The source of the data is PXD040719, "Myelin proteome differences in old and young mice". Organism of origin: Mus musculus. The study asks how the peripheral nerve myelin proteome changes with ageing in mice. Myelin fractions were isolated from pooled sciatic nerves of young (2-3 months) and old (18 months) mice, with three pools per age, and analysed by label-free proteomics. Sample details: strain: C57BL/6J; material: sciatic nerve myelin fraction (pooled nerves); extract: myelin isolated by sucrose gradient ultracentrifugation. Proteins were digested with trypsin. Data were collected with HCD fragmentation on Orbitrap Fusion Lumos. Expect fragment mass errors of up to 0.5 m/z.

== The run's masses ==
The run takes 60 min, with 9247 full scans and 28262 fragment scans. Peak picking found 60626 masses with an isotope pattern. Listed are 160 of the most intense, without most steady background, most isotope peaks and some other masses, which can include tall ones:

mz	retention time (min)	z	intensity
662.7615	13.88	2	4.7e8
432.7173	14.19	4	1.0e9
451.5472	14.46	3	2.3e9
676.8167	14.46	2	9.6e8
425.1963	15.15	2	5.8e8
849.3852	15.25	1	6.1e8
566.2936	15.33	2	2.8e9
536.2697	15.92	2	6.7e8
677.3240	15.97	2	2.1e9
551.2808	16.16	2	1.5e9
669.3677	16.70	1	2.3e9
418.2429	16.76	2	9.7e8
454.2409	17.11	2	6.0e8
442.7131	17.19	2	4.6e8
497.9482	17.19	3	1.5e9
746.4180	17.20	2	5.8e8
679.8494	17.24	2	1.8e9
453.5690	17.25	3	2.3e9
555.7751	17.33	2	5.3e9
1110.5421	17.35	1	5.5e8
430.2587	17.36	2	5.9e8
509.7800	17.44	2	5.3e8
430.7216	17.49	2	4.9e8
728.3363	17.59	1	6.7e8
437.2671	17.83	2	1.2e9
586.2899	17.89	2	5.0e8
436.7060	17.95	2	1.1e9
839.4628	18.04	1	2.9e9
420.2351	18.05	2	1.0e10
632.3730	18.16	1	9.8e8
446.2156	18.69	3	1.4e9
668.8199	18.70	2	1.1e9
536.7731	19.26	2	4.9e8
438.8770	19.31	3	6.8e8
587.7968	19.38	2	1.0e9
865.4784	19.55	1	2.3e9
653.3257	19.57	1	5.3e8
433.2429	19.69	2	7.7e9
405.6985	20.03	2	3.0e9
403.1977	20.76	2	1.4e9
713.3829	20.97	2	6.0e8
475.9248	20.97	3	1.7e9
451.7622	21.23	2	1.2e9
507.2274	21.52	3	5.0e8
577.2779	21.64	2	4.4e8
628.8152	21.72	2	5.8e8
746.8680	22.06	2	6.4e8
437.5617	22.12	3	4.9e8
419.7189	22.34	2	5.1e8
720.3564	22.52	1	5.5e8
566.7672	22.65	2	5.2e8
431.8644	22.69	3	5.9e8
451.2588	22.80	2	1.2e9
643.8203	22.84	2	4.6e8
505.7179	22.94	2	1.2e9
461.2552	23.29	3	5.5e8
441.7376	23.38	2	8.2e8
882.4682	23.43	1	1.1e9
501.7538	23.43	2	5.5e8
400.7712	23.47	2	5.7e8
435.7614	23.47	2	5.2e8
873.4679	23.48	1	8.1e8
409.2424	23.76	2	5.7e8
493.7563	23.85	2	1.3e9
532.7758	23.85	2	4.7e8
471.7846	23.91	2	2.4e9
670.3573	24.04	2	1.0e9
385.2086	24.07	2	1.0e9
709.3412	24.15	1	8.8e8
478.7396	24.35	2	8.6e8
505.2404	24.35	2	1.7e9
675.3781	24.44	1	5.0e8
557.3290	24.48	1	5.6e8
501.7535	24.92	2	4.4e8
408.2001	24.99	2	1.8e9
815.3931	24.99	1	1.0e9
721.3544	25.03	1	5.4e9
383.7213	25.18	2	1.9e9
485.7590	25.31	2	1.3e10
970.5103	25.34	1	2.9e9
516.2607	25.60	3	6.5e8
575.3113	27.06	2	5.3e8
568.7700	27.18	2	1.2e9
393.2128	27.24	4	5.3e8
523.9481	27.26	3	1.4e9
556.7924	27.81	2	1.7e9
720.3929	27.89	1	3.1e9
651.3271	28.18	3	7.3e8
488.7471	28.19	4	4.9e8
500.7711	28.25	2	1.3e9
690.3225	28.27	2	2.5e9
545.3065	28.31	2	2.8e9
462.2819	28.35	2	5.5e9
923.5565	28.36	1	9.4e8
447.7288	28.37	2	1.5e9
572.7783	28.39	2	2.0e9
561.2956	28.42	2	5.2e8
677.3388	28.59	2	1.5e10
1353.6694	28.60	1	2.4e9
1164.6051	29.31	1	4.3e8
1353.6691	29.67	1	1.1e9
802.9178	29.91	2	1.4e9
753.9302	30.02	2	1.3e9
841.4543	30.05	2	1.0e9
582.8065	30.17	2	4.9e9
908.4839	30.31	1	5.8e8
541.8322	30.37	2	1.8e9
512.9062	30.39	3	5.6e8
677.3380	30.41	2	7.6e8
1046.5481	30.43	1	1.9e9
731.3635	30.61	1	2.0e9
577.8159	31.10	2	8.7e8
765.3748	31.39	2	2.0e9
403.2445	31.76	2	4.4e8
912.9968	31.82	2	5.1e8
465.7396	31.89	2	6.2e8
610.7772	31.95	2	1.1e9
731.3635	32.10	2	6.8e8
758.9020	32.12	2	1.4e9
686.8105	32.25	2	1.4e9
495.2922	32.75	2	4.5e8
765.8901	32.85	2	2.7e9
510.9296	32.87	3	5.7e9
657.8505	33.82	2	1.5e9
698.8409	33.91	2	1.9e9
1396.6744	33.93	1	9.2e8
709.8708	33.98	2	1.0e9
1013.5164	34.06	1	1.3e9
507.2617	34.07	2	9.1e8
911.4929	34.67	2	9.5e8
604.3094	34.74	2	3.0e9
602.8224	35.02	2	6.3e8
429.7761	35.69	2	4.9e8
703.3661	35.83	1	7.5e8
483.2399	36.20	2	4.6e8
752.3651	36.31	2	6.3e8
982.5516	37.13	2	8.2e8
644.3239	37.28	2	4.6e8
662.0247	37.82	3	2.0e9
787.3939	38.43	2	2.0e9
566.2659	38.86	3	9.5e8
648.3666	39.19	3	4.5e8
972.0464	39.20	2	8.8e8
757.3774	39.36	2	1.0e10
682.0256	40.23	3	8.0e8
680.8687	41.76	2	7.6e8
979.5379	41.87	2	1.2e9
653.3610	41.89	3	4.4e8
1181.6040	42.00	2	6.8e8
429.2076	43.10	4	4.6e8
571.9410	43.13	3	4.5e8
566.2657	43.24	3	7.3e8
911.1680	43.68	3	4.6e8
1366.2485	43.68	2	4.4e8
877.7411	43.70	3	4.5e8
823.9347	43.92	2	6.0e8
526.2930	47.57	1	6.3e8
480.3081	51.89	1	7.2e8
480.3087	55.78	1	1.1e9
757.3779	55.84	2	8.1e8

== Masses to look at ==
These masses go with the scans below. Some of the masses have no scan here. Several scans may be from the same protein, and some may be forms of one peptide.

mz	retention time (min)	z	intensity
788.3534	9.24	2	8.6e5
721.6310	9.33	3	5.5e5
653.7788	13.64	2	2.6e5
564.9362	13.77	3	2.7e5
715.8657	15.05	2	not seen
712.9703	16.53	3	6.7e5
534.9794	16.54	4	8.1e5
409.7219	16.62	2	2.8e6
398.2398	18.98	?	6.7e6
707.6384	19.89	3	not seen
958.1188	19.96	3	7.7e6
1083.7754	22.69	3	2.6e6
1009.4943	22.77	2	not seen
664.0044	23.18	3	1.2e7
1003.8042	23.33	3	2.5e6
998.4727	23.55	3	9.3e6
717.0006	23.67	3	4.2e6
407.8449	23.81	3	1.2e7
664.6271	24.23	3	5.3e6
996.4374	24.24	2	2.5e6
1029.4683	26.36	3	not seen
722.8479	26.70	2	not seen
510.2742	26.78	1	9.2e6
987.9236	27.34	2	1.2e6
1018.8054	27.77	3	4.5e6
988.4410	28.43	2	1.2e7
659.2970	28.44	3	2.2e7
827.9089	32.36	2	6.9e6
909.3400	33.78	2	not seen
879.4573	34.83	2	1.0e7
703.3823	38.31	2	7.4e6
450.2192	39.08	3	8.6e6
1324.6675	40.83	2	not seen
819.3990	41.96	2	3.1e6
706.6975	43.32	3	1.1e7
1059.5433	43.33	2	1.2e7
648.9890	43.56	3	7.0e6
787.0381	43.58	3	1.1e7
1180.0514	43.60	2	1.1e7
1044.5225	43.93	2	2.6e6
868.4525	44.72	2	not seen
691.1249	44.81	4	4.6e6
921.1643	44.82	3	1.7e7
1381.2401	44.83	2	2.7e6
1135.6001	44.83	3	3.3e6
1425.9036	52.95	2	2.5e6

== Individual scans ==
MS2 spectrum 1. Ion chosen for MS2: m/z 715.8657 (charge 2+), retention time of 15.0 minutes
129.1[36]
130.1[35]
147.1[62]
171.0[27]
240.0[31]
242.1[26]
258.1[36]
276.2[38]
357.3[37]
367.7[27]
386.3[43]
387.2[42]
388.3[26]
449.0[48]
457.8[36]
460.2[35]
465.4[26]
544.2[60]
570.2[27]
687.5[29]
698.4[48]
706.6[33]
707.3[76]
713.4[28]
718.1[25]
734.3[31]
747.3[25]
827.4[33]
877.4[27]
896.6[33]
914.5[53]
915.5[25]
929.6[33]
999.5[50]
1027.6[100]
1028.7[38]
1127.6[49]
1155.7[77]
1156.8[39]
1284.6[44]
Suggested sequence: RAEQEVNSLQEK
Conf.: near certain, 99%
Identified fragments:
mz,ion
147.1,y1
276.2,y2
713.4,b6
827.4,b7
914.5,b8
457.8,b8²⁺
1027.6,b9
1155.7,b10
1284.6,b11
129.1,a1 or y1-H2O
357.3,b3 or b6²⁺
706.6,parent-H2O²⁺
915.5,b8 iso1
1028.7,b9 iso1
1156.8,b10 iso1

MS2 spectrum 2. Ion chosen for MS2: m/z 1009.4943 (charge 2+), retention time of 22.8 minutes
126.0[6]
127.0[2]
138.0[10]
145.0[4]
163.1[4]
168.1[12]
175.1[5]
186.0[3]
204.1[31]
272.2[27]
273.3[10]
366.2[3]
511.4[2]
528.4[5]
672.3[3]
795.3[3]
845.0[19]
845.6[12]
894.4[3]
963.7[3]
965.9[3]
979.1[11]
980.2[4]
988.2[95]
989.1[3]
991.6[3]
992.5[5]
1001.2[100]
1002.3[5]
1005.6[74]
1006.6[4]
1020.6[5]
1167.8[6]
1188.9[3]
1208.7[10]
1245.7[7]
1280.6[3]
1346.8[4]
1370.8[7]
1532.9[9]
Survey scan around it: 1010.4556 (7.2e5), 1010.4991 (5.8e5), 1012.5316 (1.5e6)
Suggested sequence: (+43.01)-NGDRGETGPAGPAGPIGPAGAR
Conf.: likely, 80%
Could also be: other (long shot, 20%)
Identified fragments:
mz,ion
175.1,y1
528.4,y6
963.7,y11
1020.6,y12
1188.9,y14
1245.7,y15
1346.8,y16
1532.9,y18
845.0,y19²⁺
672.3,b6
1280.6,b14
511.4,y6-NH3

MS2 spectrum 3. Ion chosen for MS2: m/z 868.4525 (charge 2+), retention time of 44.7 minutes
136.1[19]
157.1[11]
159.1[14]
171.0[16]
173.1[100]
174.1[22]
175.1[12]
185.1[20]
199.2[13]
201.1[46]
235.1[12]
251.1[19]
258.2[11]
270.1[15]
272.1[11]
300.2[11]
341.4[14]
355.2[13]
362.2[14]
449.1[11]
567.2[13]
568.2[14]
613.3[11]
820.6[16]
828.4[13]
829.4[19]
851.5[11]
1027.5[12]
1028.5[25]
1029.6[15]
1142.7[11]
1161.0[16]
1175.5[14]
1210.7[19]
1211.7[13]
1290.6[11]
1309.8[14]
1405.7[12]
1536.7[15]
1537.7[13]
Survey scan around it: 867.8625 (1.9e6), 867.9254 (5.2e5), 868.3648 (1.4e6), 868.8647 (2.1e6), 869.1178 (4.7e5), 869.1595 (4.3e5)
Suggested sequence: unknown

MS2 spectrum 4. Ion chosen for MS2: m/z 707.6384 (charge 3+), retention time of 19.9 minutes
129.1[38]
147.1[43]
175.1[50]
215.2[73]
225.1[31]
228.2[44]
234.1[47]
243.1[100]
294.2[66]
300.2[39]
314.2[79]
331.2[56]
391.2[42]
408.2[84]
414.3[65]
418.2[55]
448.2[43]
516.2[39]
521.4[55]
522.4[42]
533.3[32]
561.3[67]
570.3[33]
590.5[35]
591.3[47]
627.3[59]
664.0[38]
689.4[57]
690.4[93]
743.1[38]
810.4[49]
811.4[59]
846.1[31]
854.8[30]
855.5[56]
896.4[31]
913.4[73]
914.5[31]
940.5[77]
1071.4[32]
Suggested sequence: LEAVSHTSDMHCGYGDSPSK
Conf.: near certain, 99%
Identified fragments:
mz,ion
147.1,y1
234.1,y2
331.2,y3
418.2,y4
533.3,y5
810.4,y8
913.4,y9
591.3,y11²⁺
743.1,y14²⁺
811.4,y15²⁺
854.8,y16²⁺
570.3,y16³⁺
243.1,b2
314.2,b3
1071.4,b10
225.1,b2-H2O
215.2,a2
914.5,y9 iso1

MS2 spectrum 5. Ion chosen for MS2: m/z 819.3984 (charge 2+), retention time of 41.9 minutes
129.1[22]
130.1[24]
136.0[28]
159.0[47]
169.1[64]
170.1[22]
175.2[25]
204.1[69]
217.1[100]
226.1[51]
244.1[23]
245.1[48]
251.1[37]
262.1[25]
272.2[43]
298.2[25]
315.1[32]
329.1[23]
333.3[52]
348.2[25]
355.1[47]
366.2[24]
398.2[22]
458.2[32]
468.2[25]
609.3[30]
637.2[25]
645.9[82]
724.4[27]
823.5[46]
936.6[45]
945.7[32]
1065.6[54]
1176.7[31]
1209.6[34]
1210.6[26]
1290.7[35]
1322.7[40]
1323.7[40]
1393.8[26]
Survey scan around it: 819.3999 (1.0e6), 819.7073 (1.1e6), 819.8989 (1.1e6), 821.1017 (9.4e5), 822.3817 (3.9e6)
Suggested sequence: LMCPQEIVDYIADK
Conf.: near certain, 99%
Identified fragments:
mz,ion
262.1,y2
333.3,y3
609.3,y5
724.4,y6
823.5,y7
936.6,y8
1065.6,y9
1290.7,y11
645.9,y11²⁺
1393.8,y12
245.1,b2
348.2,b3
129.1,y1-H2O
130.1,y1-NH3
244.1,y2-H2O
1176.7,y10-NH3
217.1,a2
136.0,immonium Y

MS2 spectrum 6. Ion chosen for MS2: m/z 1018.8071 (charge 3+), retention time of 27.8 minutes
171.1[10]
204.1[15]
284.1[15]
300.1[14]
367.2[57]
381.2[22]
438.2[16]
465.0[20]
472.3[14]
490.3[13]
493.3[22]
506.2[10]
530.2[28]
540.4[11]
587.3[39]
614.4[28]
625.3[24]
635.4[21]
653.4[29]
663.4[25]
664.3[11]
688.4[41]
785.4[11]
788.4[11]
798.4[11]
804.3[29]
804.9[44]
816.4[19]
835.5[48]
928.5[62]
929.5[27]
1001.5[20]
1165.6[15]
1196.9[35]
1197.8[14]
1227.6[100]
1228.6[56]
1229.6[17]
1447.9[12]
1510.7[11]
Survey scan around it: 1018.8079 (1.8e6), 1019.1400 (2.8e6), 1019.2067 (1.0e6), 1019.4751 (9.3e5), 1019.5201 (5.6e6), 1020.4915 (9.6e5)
Suggested sequence: GLP(+15.99)GPPGAP(+15.99)GPQGFQGPPGEP(+15.99)GEP(+15.99)GGSGPMGPR
Conf.: long shot, 35%
Could also be: other (likely, 65%)
Identified fragments:
mz,ion
928.5,y10
465.0,y10²⁺
1227.6,y13
1510.7,y16
804.3,y17²⁺
1196.9,y25²⁺
171.1,b2
284.1,b3
438.2,b5
663.4,b8
1447.9,b16
540.4,y5-NH3
798.4,y9-NH3
816.4,b10-NH3
635.4,a8
614.4,y6 or y13²⁺
664.3,b8 iso1
929.5,y10 iso1
1228.6,y13 iso1

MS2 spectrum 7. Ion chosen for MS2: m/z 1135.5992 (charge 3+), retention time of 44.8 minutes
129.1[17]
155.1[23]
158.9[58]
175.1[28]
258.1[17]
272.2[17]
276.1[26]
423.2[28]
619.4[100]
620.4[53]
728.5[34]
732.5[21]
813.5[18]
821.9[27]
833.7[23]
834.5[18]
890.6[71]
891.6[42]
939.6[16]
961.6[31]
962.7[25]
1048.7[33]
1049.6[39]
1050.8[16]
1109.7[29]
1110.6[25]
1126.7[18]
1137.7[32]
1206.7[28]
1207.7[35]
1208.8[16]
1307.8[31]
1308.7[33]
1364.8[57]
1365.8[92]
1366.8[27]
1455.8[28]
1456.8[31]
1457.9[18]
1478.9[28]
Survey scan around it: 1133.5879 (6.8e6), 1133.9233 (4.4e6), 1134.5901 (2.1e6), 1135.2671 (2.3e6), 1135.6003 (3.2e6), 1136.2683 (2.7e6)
Suggested sequence: KNPFSFFAGIFQAWITALGTASSAGTLPVTFR with an M+1 precursor
Conf.: very likely, 85%
Could also be: other (long shot, 15%)
Identified fragments:
mz,ion
175.1,y1
423.2,y3
619.4,y5
732.5,y6
833.7,y7
890.6,y8
961.6,y9
1048.7,y10
1206.7,y12
1307.8,y13
1364.8,y14
939.6,b8
1109.7,b10
1455.8,b13
728.5,b13²⁺
821.9,b14²⁺
620.4,y5 iso1
891.6,y8 iso1
1110.6,b10 iso1
1456.8,b13 iso1

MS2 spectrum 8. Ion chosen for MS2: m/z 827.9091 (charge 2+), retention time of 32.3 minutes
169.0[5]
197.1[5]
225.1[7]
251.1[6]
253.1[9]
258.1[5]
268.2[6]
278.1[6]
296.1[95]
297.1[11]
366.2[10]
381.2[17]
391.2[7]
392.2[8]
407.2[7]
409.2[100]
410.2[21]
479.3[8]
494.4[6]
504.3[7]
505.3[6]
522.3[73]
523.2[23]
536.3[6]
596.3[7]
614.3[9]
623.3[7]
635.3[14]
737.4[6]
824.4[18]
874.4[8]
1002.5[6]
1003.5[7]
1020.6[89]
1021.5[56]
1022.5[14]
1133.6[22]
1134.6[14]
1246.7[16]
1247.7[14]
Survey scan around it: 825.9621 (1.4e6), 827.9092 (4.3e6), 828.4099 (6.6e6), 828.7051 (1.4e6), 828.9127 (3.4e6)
Suggested sequence: (+43.01)-DHLLIPVSNSEMEK
Conf.: very likely, 85%
Could also be: other (long shot, 15%)
Identified fragments:
mz,ion
407.2,y3
536.3,y4
623.3,y5
737.4,y6
824.4,y7
1020.6,y9
1133.6,y10
1246.7,y11
296.1,b2
409.2,b3
522.3,b4
635.3,b5
258.1,y2-H2O
1002.5,y9-H2O
1003.5,y9-NH3
278.1,b2-H2O
391.2,b3-H2O
392.2,b3-NH3
504.3,b4-H2O
268.2,a2
381.2,a3
494.4,a4
410.2,b3 iso1
523.2,b4 iso1
1021.5,y9 iso1
1134.6,y10 iso1
1247.7,y11 iso1

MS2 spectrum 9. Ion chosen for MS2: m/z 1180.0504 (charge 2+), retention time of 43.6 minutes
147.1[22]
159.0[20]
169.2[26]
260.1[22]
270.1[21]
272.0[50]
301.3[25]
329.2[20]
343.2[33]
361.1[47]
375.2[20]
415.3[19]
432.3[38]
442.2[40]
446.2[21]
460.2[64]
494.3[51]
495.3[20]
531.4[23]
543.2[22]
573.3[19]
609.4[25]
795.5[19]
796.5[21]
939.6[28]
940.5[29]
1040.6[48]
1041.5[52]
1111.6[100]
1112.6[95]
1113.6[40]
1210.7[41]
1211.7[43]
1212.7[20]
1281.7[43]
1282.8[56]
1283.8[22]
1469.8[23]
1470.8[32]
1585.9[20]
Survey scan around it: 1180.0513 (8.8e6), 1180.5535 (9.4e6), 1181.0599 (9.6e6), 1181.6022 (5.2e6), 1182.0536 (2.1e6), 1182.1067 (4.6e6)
Suggested sequence: VSCLGVTDDGMAVATGSWDSFLK
Conf.: near certain, 99%
Identified fragments:
mz,ion
147.1,y1
260.1,y2
494.3,y4
609.4,y5
795.5,y6
939.6,y8
1040.6,y9
1111.6,y10
1210.7,y11
1281.7,y12
1469.8,y14
460.2,b5
169.2,b2-H2O
442.2,b5-H2O
375.2,a4
432.3,a5
531.4,a6
495.3,y4 iso1

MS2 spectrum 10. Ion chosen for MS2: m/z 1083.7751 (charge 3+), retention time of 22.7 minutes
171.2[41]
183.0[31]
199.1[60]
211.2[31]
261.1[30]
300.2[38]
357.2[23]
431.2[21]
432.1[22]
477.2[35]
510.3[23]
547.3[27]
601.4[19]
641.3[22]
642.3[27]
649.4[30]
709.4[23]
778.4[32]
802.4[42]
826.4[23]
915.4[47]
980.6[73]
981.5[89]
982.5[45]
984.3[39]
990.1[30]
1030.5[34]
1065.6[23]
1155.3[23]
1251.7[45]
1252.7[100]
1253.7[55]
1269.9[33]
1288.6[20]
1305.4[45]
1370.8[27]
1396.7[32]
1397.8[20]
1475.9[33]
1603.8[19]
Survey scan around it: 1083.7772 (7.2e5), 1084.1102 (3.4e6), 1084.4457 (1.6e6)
Suggested sequence: TPTPLMANDSTETSEAGEEEEDHEGDSENK
Conf.: near certain, 99%
Identified fragments:
mz,ion
261.1,y2
477.2,y4
649.4,y6
778.4,y7
915.4,y8
1030.5,y9
1288.6,y11
709.4,y12²⁺
1603.8,y14
802.4,y14²⁺
1155.3,y21²⁺
1269.9,y23²⁺
1305.4,y24²⁺
1370.8,y25²⁺
1475.9,y27²⁺
984.3,y27³⁺
199.1,b2
300.2,b3
510.3,b5
641.3,b6
826.4,b8
981.5,b19²⁺
171.2,a2

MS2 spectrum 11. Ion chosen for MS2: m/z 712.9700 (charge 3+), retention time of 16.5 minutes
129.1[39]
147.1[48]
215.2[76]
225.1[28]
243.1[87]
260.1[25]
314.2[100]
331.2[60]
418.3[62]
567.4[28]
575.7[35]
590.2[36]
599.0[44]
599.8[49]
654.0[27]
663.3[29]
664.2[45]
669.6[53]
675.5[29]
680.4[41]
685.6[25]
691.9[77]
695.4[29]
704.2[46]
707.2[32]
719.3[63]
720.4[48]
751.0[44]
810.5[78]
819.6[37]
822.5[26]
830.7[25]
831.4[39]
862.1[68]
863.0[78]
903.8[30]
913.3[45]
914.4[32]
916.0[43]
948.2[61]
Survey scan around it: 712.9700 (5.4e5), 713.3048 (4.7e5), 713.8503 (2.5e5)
Against scan 4, the neutral mass is about 15.99 Da heavier. The peaks in common include that scan's b2, b3, y1, y3, y4, y8 and y9. Shifted by that mass, divided by the ion's charge: that scan's y11²⁺ to 599.0, y14²⁺ to 751.0, y15²⁺ to 819.6, y16²⁺ to 863.0, y16³⁺ to 575.7.
Suggested sequence: LEAVSHTSDM(+15.99)HCGYGDSPSK
Conf.: near certain, 99%
Identified fragments:
mz,ion
147.1,y1
331.2,y3
418.3,y4
590.2,y6
810.5,y8
913.3,y9
599.0,y11²⁺
751.0,y14²⁺
819.6,y15²⁺
863.0,y16²⁺
575.7,y16³⁺
948.2,y18²⁺
675.5,y19³⁺
243.1,b2
314.2,b3
664.2,b12²⁺
903.8,b17²⁺
129.1,y1-H2O
225.1,b2-H2O
215.2,a2
707.2,parent-H2O³⁺
914.4,y9 iso1

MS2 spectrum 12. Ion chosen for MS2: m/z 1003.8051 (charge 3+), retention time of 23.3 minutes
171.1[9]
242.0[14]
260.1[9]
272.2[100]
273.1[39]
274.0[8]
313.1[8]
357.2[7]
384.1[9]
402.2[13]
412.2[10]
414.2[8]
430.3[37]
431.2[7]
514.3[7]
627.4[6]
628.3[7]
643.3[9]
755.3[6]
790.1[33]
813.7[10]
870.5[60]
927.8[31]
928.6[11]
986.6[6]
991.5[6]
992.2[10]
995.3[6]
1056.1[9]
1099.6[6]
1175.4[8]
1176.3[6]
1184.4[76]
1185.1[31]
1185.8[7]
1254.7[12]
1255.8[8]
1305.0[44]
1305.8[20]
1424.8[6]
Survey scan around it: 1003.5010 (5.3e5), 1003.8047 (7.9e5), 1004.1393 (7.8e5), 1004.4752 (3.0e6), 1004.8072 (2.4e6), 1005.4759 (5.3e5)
Suggested sequence: GDTGAP(+15.99)GAP(+15.99)GSQGAP(+15.99)GLQGMP(+15.99)GERGAAGLP(+15.99)GP(+15.99)K
Conf.: long shot, 30%
Could also be: GDTGAP(+15.99)GAP(+15.99)GSQGAPGLQGM(+15.99)P(+15.99)GERGAAGLP(+15.99)GP(+15.99)K (long shot, 5%); other (likely, 65%)
Positional isomers that this scan does not fully resolve.
Identified fragments (best match):
mz,ion
260.1,y2
430.3,y4
272.2,y5²⁺
1254.7,y13
927.8,y19²⁺
991.5,y21²⁺
1184.4,y25²⁺
790.1,y25³⁺
813.7,y26³⁺
1305.0,y28²⁺
402.2,b5
643.3,b8
412.2,y4-H2O
1424.8,y15-H2O
313.1,b4-H2O
384.1,b5-H2O
870.5,y28³⁺ or y18²⁺
1175.4,y25-H2O²⁺ or y25-NH3²⁺
431.2,y4 iso1
1255.8,y13 iso1

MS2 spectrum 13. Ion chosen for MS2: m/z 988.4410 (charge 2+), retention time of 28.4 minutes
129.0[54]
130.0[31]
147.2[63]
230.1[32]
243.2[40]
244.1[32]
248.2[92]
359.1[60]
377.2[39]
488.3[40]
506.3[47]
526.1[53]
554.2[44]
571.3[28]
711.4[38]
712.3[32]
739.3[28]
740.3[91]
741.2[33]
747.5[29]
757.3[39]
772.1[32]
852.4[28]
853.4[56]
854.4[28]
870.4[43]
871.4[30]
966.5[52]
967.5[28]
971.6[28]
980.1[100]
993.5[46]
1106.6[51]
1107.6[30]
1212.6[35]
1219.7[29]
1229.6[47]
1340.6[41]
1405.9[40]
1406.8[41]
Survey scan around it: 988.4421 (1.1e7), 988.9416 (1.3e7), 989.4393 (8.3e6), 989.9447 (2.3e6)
Suggested sequence: QSDCHGEIIMDQLEETK
Conf.: near certain, 99%
Identified fragments:
mz,ion
147.2,y1
248.2,y2
377.2,y3
506.3,y4
747.5,y6
993.5,y8
1106.6,y9
1219.7,y10
1405.9,y12
772.1,y13²⁺
571.3,b5
757.3,b7
870.4,b8
1229.6,b11
739.3,b7-H2O
740.3,b7-NH3
852.4,b8-H2O
853.4,b8-NH3
966.5,b9-NH3
1340.6,b12-NH3
554.2,b5-NH3 or y9²⁺
741.2,b7-NH3 iso1
854.4,b8-NH3 iso1
871.4,b8 iso1
967.5,b9-NH3 iso1
1107.6,y9 iso1
1406.8,y12 iso1

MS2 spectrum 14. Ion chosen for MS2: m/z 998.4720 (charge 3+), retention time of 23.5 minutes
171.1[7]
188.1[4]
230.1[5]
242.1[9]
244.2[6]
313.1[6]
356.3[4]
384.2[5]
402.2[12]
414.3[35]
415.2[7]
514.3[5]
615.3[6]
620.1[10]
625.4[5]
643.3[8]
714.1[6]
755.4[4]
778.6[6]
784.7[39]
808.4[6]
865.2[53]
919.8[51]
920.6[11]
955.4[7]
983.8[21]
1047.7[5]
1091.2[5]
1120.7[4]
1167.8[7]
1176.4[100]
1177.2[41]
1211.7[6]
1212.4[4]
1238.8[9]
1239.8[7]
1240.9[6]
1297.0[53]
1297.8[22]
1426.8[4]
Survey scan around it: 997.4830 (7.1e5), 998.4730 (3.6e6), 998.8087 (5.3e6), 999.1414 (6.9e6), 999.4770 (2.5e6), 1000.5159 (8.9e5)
Suggested sequence: GDTGAP(+15.99)GAP(+15.99)GSQGAP(+15.99)GLQGMP(+15.99)GERGAAGLP(+15.99)GPK
Conf.: long shot, 35%
Could also be: other (likely, 65%)
Identified fragments:
mz,ion
244.2,y2
414.3,y4
1238.8,y13
620.1,y13²⁺
1426.8,y15
919.8,y19²⁺
983.8,y21²⁺
1047.7,y22²⁺
1091.2,y23²⁺
1176.4,y25²⁺
1211.7,y26²⁺
808.4,y26³⁺
1297.0,y28²⁺
865.2,y28³⁺
402.2,b5
643.3,b8
313.1,b4-H2O
384.2,b5-H2O
625.4,b8-H2O
615.3,a8
784.7,b18²⁺ or y25³⁺
415.2,y4 iso1
1239.8,y13 iso1

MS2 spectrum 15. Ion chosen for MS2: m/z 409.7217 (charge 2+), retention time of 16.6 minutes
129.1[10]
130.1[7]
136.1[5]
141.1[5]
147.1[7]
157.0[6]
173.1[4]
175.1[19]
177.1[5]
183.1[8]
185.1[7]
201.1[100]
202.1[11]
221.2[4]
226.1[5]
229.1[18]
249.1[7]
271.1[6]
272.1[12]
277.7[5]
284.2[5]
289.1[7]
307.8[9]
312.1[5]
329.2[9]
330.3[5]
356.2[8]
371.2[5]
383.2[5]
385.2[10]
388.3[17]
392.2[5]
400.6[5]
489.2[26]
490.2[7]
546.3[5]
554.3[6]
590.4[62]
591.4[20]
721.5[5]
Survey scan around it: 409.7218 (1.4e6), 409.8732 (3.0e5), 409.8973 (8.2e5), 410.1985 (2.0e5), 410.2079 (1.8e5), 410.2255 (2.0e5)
Suggested sequence: DLTTVNR
Conf.: near certain, 98%
Identified fragments:
mz,ion
175.1,y1
289.1,y2
388.3,y3
489.2,y4
590.4,y5
229.1,b2
157.0,y1-H2O
271.1,y2-H2O
272.1,y2-NH3
371.2,y3-NH3
312.1,b3-H2O
201.1,a2
490.2,y4 iso1
591.4,y5 iso1

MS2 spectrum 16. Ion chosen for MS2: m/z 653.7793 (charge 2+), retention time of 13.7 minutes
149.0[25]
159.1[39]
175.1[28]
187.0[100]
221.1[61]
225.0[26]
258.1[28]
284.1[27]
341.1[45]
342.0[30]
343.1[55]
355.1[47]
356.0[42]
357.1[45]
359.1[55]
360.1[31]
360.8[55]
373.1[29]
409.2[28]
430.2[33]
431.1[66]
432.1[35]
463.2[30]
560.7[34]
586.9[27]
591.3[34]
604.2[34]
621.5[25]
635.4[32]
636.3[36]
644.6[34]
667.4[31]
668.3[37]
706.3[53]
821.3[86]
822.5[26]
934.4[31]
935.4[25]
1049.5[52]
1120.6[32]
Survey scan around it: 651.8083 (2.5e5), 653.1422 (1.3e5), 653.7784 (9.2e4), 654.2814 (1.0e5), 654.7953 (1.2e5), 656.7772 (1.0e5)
Suggested sequence: GEADLDDQSSNR
Conf.: near certain, 99%
Identified fragments:
mz,ion
175.1,y1
463.2,y4
591.3,y5
706.3,y6
821.3,y7
934.4,y8
1049.5,y9
1120.6,y10
187.0,b2
258.1,b3
373.1,b4
355.1,b4-H2O
159.1,a2
644.6,parent-H2O²⁺
822.5,y7 iso1

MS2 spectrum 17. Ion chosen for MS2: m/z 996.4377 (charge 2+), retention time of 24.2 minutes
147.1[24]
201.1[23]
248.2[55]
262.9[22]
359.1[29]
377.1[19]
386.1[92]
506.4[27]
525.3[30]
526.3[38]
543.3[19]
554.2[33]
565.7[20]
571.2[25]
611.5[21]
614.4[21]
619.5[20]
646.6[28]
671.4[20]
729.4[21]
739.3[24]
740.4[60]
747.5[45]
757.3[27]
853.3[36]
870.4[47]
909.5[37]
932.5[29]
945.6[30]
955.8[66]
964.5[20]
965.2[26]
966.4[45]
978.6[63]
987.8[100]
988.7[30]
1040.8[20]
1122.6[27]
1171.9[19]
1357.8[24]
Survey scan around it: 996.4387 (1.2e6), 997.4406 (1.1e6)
Compared with scan 13, the neutral mass is about 15.99 Da heavier. The peaks in common include that scan's b5, b7, b8, y1, y2, y3, y4 and y6. Shifted by that mass: scan 13's y9 to 1122.6.
Suggested sequence: QSDCHGEIIM(+15.99)DQLEETK
Conf.: near certain, 99%
Identified fragments:
mz,ion
147.1,y1
248.2,y2
377.1,y3
506.4,y4
619.5,y5
747.5,y6
1122.6,y9
932.5,y16²⁺
571.2,b5
757.3,b7
870.4,b8
565.7,b10²⁺
729.4,y6-H2O
554.2,b5-NH3
739.3,b7-H2O
966.4,b9-NH3
543.3,a5
987.8,parent-H2O²⁺

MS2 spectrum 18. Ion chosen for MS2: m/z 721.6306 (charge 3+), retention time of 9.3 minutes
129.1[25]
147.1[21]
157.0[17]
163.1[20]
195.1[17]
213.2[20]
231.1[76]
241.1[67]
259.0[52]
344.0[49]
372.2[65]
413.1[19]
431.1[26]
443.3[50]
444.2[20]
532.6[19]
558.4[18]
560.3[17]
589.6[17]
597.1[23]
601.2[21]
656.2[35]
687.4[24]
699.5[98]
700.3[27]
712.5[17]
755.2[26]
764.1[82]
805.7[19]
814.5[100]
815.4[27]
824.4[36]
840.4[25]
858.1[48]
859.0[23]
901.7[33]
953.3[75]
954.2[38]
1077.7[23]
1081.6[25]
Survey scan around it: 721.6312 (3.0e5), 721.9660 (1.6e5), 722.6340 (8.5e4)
Suggested sequence: EECSSTESTQQEHEDAPGAK
Conf.: near certain, 99%
Identified fragments:
mz,ion
147.1,y1
372.2,y4
443.3,y5
558.4,y6
687.4,y7
824.4,y8
1081.6,y10
656.2,y12²⁺
699.5,y13²⁺
764.1,y14²⁺
814.5,y15²⁺
858.1,y16²⁺
901.7,y17²⁺
259.0,b2
129.1,y1-H2O
241.1,b2-H2O
431.1,b4-H2O
231.1,a2
344.0,b3-H2O or y7²⁺
953.3,y9 or y18²⁺
444.2,y5 iso1

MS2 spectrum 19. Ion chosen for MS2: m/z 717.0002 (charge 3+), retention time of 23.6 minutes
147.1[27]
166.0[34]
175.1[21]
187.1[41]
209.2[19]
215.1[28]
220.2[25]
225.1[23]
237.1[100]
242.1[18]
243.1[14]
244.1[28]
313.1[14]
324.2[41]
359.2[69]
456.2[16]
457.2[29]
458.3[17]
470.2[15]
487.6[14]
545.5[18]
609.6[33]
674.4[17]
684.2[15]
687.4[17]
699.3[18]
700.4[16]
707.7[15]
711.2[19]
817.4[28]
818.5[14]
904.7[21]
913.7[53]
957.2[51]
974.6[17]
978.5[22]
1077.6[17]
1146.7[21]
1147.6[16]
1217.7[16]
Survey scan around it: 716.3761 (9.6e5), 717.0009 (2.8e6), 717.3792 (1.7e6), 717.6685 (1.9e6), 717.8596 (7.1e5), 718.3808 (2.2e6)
Suggested sequence: VHSPSGAVEECHVSELEPDK
Conf.: very likely, 90%
Identified fragments:
mz,ion
147.1,y1
359.2,y3
817.4,y7
707.7,y12²⁺
913.7,y17²⁺
609.6,y17³⁺
957.2,y18²⁺
684.2,y19³⁺
237.1,b2
324.2,b3
244.1,y2-H2O
470.2,y4-H2O
209.2,a2
711.2,parent-H2O³⁺
818.5,y7 iso1

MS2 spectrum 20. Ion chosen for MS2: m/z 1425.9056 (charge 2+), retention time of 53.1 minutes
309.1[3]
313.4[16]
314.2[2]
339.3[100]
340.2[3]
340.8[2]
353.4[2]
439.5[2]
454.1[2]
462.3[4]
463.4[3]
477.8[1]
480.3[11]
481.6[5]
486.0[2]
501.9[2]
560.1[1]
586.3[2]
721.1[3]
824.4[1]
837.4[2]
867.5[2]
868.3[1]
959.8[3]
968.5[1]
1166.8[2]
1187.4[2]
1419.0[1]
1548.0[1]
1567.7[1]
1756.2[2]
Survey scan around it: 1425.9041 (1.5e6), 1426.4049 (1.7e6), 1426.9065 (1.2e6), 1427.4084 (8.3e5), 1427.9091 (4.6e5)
Suggested sequence: none found

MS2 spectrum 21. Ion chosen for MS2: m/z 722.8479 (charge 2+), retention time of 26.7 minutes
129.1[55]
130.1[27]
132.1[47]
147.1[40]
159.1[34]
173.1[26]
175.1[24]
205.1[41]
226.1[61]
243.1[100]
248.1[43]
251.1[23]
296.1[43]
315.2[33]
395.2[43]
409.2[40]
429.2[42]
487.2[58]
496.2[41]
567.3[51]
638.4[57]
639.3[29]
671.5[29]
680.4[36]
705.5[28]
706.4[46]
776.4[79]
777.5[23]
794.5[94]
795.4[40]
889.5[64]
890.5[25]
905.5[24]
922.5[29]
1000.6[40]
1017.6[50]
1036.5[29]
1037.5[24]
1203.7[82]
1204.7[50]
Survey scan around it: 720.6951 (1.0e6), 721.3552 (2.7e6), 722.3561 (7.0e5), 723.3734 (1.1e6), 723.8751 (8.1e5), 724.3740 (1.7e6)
Suggested sequence: FGSCQQGVAATFTK
Conf.: near certain, 99%
Identified fragments:
mz,ion
147.1,y1
248.1,y2
395.2,y3
496.2,y4
567.3,y5
638.4,y6
794.5,y8
922.5,y9
205.1,b2
129.1,y1-H2O
905.5,y9-NH3
639.3,y6 iso1
795.4,y8 iso1

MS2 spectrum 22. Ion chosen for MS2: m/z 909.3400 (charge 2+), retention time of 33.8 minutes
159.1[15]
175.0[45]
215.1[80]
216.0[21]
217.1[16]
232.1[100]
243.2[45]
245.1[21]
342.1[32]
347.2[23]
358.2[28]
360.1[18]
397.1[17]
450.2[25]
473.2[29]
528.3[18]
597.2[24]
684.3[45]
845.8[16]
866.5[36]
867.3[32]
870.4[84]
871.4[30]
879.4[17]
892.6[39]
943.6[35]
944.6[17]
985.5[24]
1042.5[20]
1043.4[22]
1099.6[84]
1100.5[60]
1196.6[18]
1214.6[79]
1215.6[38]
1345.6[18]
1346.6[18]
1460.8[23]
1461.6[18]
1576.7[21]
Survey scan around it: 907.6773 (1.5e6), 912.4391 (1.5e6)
Suggested sequence: IEDDMDGGDWSFCDGR
Conf.: near certain, 99%
Identified fragments:
mz,ion
232.1,y2
347.2,y3
450.2,y4
597.2,y5
684.3,y6
870.4,y7
985.5,y8
1042.5,y9
1099.6,y10
1214.6,y11
1345.6,y12
243.2,b2
358.2,b3
473.2,b4
1196.6,y11-H2O
215.1,a2
159.1,immonium W
871.4,y7 iso1
1100.5,y10 iso1
1215.6,y11 iso1
1346.6,y12 iso1

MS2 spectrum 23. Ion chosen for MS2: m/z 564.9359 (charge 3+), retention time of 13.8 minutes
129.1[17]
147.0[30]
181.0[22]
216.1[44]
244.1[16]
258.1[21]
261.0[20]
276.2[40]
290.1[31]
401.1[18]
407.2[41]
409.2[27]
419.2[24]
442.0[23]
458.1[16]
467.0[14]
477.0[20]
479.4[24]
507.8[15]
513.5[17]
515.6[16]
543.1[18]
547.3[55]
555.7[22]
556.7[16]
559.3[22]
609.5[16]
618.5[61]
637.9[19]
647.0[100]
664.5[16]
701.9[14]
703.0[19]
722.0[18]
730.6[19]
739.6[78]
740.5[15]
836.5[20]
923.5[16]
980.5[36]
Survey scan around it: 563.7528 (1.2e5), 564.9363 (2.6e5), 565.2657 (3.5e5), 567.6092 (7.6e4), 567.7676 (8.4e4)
Suggested sequence: SQGQGPGTGSGDTYRPK
Conf.: near certain, 99%
Identified fragments:
mz,ion
147.0,y1
244.1,y2
664.5,y5
836.5,y7
923.5,y8
980.5,y9
618.5,y12²⁺
647.0,y13²⁺
739.6,y15²⁺
216.1,b2
401.1,b4
515.6,b12²⁺
129.1,y1-H2O
609.5,y12-H2O²⁺
637.9,y13-H2O²⁺
701.9,y14-H2O²⁺
458.1,b5 or b11²⁺

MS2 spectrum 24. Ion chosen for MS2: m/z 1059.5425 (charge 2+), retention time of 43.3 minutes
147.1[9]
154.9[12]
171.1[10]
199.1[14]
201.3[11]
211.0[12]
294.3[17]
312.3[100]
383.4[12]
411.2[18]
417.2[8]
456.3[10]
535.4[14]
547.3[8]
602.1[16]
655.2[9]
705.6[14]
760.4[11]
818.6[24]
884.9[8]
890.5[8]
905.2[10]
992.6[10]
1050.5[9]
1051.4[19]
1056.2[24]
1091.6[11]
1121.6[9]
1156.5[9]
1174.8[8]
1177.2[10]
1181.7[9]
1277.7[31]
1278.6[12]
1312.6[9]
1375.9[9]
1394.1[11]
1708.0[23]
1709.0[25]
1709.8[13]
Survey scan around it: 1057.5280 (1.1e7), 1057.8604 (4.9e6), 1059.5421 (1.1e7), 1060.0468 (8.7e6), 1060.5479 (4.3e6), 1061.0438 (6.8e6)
Suggested sequence: TPLVPGFECSGIVEALGDSVK
Conf.: very likely, 90%
Identified fragments:
mz,ion
147.1,y1
818.6,y8
1174.8,y12
1277.7,y13
1708.0,y17
199.1,b2
312.3,b3
411.2,b4
535.4,y11-H2O²⁺
294.3,b3-H2O
547.3,b6-H2O
171.1,a2
383.4,a4
1050.5,parent-H2O²⁺
1051.4,parent-NH3²⁺
1278.6,y13 iso1
1709.0,y17 iso1

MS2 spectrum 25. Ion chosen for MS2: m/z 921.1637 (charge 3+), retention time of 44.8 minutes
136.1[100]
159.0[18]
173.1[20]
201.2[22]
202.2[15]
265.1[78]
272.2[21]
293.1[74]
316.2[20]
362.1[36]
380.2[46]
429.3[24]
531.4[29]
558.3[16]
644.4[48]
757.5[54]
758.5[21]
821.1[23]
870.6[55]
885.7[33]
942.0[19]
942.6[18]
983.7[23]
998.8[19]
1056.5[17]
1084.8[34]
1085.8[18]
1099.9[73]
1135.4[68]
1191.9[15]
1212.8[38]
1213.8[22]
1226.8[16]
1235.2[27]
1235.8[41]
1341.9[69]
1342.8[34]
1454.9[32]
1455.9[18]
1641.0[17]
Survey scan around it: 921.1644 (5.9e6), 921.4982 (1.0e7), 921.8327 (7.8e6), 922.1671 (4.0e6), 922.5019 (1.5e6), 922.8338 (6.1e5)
Suggested sequence: YESLASDLLEWIEQTIIILNNRK
Conf.: near certain, 99%
Identified fragments:
mz,ion
531.4,y4
644.4,y5
757.5,y6
870.6,y7
983.7,y8
1084.8,y9
1212.8,y10
1341.9,y11
1454.9,y12
1641.0,y13
821.1,y13²⁺
885.7,y14²⁺
942.0,y15²⁺
998.8,y16²⁺
1056.5,y17²⁺
1099.9,y18²⁺
1135.4,y19²⁺
1191.9,y20²⁺
1235.2,y21²⁺
293.1,b2
380.2,b3
362.1,b3-H2O
265.1,a2
136.1,immonium Y
159.0,immonium W
758.5,y6 iso1
1085.8,y9 iso1
1213.8,y10 iso1
1342.8,y11 iso1
1455.9,y12 iso1

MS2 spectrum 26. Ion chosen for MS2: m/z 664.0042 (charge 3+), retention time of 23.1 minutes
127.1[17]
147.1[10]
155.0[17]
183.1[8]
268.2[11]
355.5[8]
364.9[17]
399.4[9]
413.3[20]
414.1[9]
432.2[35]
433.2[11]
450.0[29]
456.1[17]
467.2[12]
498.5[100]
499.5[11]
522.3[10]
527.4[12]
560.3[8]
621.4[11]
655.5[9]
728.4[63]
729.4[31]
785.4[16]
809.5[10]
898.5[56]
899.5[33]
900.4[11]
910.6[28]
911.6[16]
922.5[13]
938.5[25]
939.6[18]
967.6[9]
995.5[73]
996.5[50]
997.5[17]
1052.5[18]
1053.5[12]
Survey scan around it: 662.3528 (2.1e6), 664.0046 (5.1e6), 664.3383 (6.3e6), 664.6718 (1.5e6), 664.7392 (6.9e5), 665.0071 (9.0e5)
Suggested sequence: DGARGLTGPIGPP(+15.99)GPAGAP(+15.99)GDK
Conf.: toss-up, 40%
Could also be: other (toss-up, 60%)
Identified fragments:
mz,ion
147.1,y1
432.2,y4
560.3,y6
785.4,y9
898.5,y10
450.0,y10²⁺
1052.5,y12
413.3,b9²⁺
938.5,b10
922.5,b21²⁺
155.0,b2-H2O
910.6,a10
364.9,b8²⁺ or y8²⁺
498.5,b11²⁺ or y11²⁺
728.4,y8 or b8
995.5,y11 or b11
433.2,y4 iso1
899.5,y10 iso1
939.6,b10 iso1
1053.5,y12 iso1

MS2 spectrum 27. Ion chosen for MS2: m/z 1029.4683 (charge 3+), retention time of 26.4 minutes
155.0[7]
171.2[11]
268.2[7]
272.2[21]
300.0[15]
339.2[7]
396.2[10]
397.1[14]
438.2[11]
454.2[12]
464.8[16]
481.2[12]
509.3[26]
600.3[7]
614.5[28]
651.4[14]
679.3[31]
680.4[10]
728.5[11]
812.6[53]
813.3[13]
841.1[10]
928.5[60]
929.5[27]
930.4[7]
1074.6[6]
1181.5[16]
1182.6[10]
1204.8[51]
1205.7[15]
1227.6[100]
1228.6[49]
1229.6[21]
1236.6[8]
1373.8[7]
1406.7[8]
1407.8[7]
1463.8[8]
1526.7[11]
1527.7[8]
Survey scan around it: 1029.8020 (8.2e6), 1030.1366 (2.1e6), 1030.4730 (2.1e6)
Suggested sequence: GLP(+15.99)GPP(+15.99)GAP(+15.99)GPQGFQGPP(+15.99)GEP(+15.99)GEP(+15.99)GGSGPMGPR
Conf.: long shot, 30%
Could also be: GLPGP(+15.99)P(+15.99)GAP(+15.99)GPQGFQGPP(+15.99)GEP(+15.99)GEP(+15.99)GGSGPMGPR (long shot, 5%); other (likely, 65%)
Positional isomers that this scan does not fully resolve.
Identified fragments (best match):
mz,ion
272.2,y2
928.5,y10
464.8,y10²⁺
1227.6,y13
1526.7,y16
812.6,y17²⁺
841.1,y18²⁺
1204.8,y25²⁺
1373.8,y29²⁺
171.2,b2
438.2,b5
679.3,b8
1074.6,b12
1406.7,b15
1463.8,b16
651.4,a8
614.5,y6 or y13²⁺
680.4,b8 iso1
929.5,y10 iso1
1228.6,y13 iso1
1407.8,b15 iso1
1527.7,y16 iso1

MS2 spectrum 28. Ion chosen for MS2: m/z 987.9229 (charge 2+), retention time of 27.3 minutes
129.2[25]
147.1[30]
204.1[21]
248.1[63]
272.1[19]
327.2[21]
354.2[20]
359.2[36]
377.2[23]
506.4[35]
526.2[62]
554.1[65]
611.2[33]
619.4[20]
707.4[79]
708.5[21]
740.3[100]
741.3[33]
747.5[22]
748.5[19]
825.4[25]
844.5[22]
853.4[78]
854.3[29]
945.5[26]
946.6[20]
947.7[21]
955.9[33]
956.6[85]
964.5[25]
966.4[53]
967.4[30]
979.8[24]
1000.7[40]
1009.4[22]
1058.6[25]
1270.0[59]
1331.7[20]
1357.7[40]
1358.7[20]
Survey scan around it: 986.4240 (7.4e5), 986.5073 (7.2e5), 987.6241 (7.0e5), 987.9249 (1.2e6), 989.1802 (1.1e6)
Relative to scan 17, the neutral mass is about 17.03 Da lighter. Shared peaks include scan 17's y1, y2, y3, y4, y5 and y6. Moved by the same mass: that scan's b5 to 554.1, b7 to 740.3, b8 to 853.4.
Suggested sequence: (-17.03)-QSDCHGEIIM(+15.99)DQLEETK
Conf.: near certain, 99%
Identified fragments:
mz,ion
147.1,y1
248.1,y2
377.2,y3
506.4,y4
619.4,y5
747.5,y6
1009.4,y8
554.1,b5
611.2,b6
740.3,b7
853.4,b8
966.4,b9
129.2,y1-H2O
359.2,y3-H2O
844.5,y7-H2O
526.2,a5
979.8,parent-NH3²⁺
741.3,b7 iso1
854.3,b8 iso1
967.4,b9 iso1

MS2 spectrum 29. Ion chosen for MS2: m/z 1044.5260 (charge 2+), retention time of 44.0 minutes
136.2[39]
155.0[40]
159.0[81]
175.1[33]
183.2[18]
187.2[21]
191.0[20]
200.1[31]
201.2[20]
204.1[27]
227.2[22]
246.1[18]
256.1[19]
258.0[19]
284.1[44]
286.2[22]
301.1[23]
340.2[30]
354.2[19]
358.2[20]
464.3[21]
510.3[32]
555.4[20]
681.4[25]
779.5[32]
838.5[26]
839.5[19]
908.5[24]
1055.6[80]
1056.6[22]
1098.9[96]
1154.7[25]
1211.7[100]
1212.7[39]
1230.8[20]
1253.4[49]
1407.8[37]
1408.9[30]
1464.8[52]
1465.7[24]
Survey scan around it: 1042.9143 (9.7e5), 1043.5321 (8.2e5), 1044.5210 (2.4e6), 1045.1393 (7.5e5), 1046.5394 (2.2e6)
Suggested sequence: (-17.03)-QIVWNGPVGVFEWEAFAR
Conf.: very likely, 90%
Identified fragments:
mz,ion
175.1,y1
246.1,y2
464.3,y4
779.5,y6
908.5,y7
1055.6,y8
1154.7,y9
1211.7,y10
1407.8,y12
1464.8,y13
510.3,b4
681.4,b6
159.0,immonium W
1056.6,y8 iso1
1212.7,y10 iso1
1408.9,y12 iso1
1465.7,y13 iso1

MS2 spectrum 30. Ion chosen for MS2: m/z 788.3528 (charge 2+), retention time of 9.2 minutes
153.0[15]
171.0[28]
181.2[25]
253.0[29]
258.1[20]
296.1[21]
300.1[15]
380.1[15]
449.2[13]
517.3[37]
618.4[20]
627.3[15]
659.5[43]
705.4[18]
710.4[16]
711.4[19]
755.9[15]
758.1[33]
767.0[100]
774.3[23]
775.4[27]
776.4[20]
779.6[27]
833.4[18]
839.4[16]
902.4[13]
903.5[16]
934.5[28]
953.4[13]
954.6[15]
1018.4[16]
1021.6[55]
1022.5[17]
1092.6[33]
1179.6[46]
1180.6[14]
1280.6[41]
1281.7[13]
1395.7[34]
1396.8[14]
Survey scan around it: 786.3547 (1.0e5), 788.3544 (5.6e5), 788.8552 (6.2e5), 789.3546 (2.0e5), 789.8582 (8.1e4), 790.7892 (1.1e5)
Suggested sequence: (+43.01)-HDTSASTQSTPASSR
Conf.: very likely, 90%
Identified fragments:
mz,ion
517.3,y5
618.4,y6
705.4,y7
833.4,y8
934.5,y9
1021.6,y10
1092.6,y11
1179.6,y12
1280.6,y13
1395.7,y14
181.2,b1
296.1,b2
380.1,b3-NH3
153.0,a1
779.6,parent-H2O²⁺
1022.5,y10 iso1
1180.6,y12 iso1
1281.7,y13 iso1
1396.8,y14 iso1

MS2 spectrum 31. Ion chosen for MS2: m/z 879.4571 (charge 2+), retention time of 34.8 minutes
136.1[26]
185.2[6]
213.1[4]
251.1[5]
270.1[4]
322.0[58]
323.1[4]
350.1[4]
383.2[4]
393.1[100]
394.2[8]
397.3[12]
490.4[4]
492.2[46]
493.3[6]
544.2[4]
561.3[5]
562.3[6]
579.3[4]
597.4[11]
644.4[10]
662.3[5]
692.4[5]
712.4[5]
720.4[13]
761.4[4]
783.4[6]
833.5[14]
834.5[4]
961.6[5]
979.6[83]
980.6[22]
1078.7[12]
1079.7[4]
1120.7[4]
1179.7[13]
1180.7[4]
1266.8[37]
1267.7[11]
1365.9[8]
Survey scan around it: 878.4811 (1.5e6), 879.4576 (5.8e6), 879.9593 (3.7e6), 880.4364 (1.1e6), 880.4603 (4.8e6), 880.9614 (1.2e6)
Suggested sequence: (+43.01)-DYAVSTVPVADSLHLK
Conf.: very likely, 85%
Could also be: other (long shot, 15%)
Identified fragments:
mz,ion
397.3,y3
597.4,y5
712.4,y6
783.4,y7
979.6,y9
490.4,y9²⁺
1078.7,y10
1179.7,y11
1266.8,y12
1365.9,y13
322.0,b2
393.1,b3
492.2,b4
579.3,b5
961.6,y9-H2O
561.3,b5-H2O
562.3,b5-NH3
662.3,b6-H2O
761.4,b7-H2O
136.1,immonium Y
394.2,b3 iso1
493.3,b4 iso1
980.6,y9 iso1
1079.7,y10 iso1
1180.7,y11 iso1
1267.7,y12 iso1

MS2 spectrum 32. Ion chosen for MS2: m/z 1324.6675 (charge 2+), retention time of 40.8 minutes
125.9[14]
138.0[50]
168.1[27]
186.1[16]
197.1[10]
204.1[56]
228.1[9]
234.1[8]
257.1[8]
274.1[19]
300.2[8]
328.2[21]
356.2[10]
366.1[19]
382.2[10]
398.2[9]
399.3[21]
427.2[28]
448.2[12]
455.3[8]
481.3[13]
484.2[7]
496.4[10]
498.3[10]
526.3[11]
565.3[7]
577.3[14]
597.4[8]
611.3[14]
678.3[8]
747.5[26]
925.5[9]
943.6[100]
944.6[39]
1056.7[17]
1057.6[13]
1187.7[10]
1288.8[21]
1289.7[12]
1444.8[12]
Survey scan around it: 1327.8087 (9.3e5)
Suggested sequence: VAGAGAVGLGGDYDGVTMLPVGLEDVSK with an M+1 precursor
Conf.: near certain, 99%
Identified fragments:
mz,ion
234.1,y2
448.2,y4
577.3,y5
747.5,y7
943.6,y9
1056.7,y10
1187.7,y11
1288.8,y12
1444.8,y14
228.1,b3
356.2,b5
427.2,b6
526.3,b7
925.5,b12
565.3,b8-H2O
678.3,b9-H2O
328.2,a5
399.3,a6
498.3,a7
944.6,y9 iso1
1057.6,y10 iso1
1289.7,y12 iso1

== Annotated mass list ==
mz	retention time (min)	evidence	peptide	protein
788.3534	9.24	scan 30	(+43.01)-HDTSASTQSTPASSR	Sptbn1
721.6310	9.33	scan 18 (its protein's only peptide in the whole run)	EECSSTESTQQEHEDAPGAK	Phldb1 (rests on one peptide)
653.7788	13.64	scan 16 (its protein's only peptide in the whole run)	GEADLDDQSSNR	Ppp1r12b (rests on one peptide)
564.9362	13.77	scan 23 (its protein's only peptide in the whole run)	SQGQGPGTGSGDTYRPK	Mapk8ip1 (rests on one peptide)
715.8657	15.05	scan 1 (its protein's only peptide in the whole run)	RAEQEVNSLQEK	Evi5 (rests on one peptide)
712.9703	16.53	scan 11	LEAVSHTSDM(+15.99)HCGYGDSPSK	Cap1
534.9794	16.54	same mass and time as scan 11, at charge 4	LEAVSHTSDM(+15.99)HCGYGDSPSK	Cap1
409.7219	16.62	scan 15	DLTTVNR	Sptb
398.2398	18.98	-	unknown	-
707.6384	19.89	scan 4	LEAVSHTSDMHCGYGDSPSK	Cap1
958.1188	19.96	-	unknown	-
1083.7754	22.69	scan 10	TPTPLMANDSTETSEAGEEEEDHEGDSENK	Vat1l
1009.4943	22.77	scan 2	(+43.01)-NGDRGETGPAGPAGPIGPAGAR (uncertain)	Col1a1, if the peptide is right
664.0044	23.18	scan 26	DGARGLTGPIGPP(+15.99)GPAGAP(+15.99)GDK (only a guess)	Col1a1, if the peptide is right
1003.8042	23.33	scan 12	GDTGAP(+15.99)GAP(+15.99)GSQGAP(+15.99)GLQGMP(+15.99)GERGAAGLP(+15.99)GP(+15.99)K (only a guess)	Col1a1, if the peptide is right
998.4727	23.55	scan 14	GDTGAP(+15.99)GAP(+15.99)GSQGAP(+15.99)GLQGMP(+15.99)GERGAAGLP(+15.99)GPK (only a guess)	Col1a1, if the peptide is right
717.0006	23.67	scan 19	VHSPSGAVEECHVSELEPDK	Flnb
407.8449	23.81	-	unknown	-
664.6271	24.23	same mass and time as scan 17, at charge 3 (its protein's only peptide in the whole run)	QSDCHGEIIM(+15.99)DQLEETK	Cd59a (rests on one peptide)
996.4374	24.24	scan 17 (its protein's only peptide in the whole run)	QSDCHGEIIM(+15.99)DQLEETK	Cd59a (rests on one peptide)
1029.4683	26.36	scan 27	GLP(+15.99)GPP(+15.99)GAP(+15.99)GPQGFQGPP(+15.99)GEP(+15.99)GEP(+15.99)GGSGPMGPR (only a guess)	Col1a1, if the peptide is right
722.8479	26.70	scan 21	FGSCQQGVAATFTK	Itga6
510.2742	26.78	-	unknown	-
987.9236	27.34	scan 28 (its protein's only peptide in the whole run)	(-17.03)-QSDCHGEIIM(+15.99)DQLEETK	Cd59a (rests on one peptide)
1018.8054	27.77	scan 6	GLP(+15.99)GPPGAP(+15.99)GPQGFQGPPGEP(+15.99)GEP(+15.99)GGSGPMGPR (only a guess)	Col1a1, if the peptide is right
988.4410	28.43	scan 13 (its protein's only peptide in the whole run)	QSDCHGEIIMDQLEETK	Cd59a (rests on one peptide)
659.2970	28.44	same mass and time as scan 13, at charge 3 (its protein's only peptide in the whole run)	QSDCHGEIIMDQLEETK	Cd59a (rests on one peptide)
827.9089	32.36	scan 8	(+43.01)-DHLLIPVSNSEMEK	Ddah1
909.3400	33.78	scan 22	IEDDMDGGDWSFCDGR	Itga6
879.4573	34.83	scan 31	(+43.01)-DYAVSTVPVADSLHLK	Ddah1
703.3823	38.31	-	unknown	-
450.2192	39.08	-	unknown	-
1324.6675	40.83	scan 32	VAGAGAVGLGGDYDGVTMLPVGLEDVSK with an M+1 precursor	Dpep1
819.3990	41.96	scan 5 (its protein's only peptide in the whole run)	LMCPQEIVDYIADK	Ndufab1 (rests on one peptide)
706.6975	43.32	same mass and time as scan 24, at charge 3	TPLVPGFECSGIVEALGDSVK	Vat1l
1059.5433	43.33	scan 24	TPLVPGFECSGIVEALGDSVK	Vat1l
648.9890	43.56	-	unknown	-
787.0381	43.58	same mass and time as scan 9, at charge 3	VSCLGVTDDGMAVATGSWDSFLK	Gnb2 (or a close relative)
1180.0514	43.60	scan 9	VSCLGVTDDGMAVATGSWDSFLK	Gnb2 (or a close relative)
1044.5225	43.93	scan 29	(-17.03)-QIVWNGPVGVFEWEAFAR	Pgk1
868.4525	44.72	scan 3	unknown	-
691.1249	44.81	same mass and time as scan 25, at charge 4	YESLASDLLEWIEQTIIILNNRK	Sptbn1
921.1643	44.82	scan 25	YESLASDLLEWIEQTIIILNNRK	Sptbn1
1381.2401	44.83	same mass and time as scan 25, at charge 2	YESLASDLLEWIEQTIIILNNRK	Sptbn1
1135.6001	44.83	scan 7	KNPFSFFAGIFQAWITALGTASSAGTLPVTFR with an M+1 precursor	Slc1a2
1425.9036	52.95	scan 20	unknown	-

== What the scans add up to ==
- Scans 8 and 31: 2 peptides of N(G),N(G)-dimethylarginine dimethylaminohydrolase 1 (Ddah1, Q9CWS0). These scans cover residues 160-175 and 254-267 of its 285 residues.
- Scans 10 and 24: 2 peptides of Synaptic vesicle membrane protein VAT-1 homolog-like (Vat1l, Q80TB8). These scans cover residues 96-116 and 381-410 of its 417 residues.
- Scans 21 and 22: 2 peptides of Integrin alpha-6 (Itga6, Q61739). These scans cover residues 163-178 and 185-198 of its 1091 residues.
- Scans 25 and 30: 2 peptides of Spectrin beta chain, non-erythrocytic 1 (Sptbn1, Q62261). These scans cover residues 307-329 and 2310-2324 of its 2363 residues.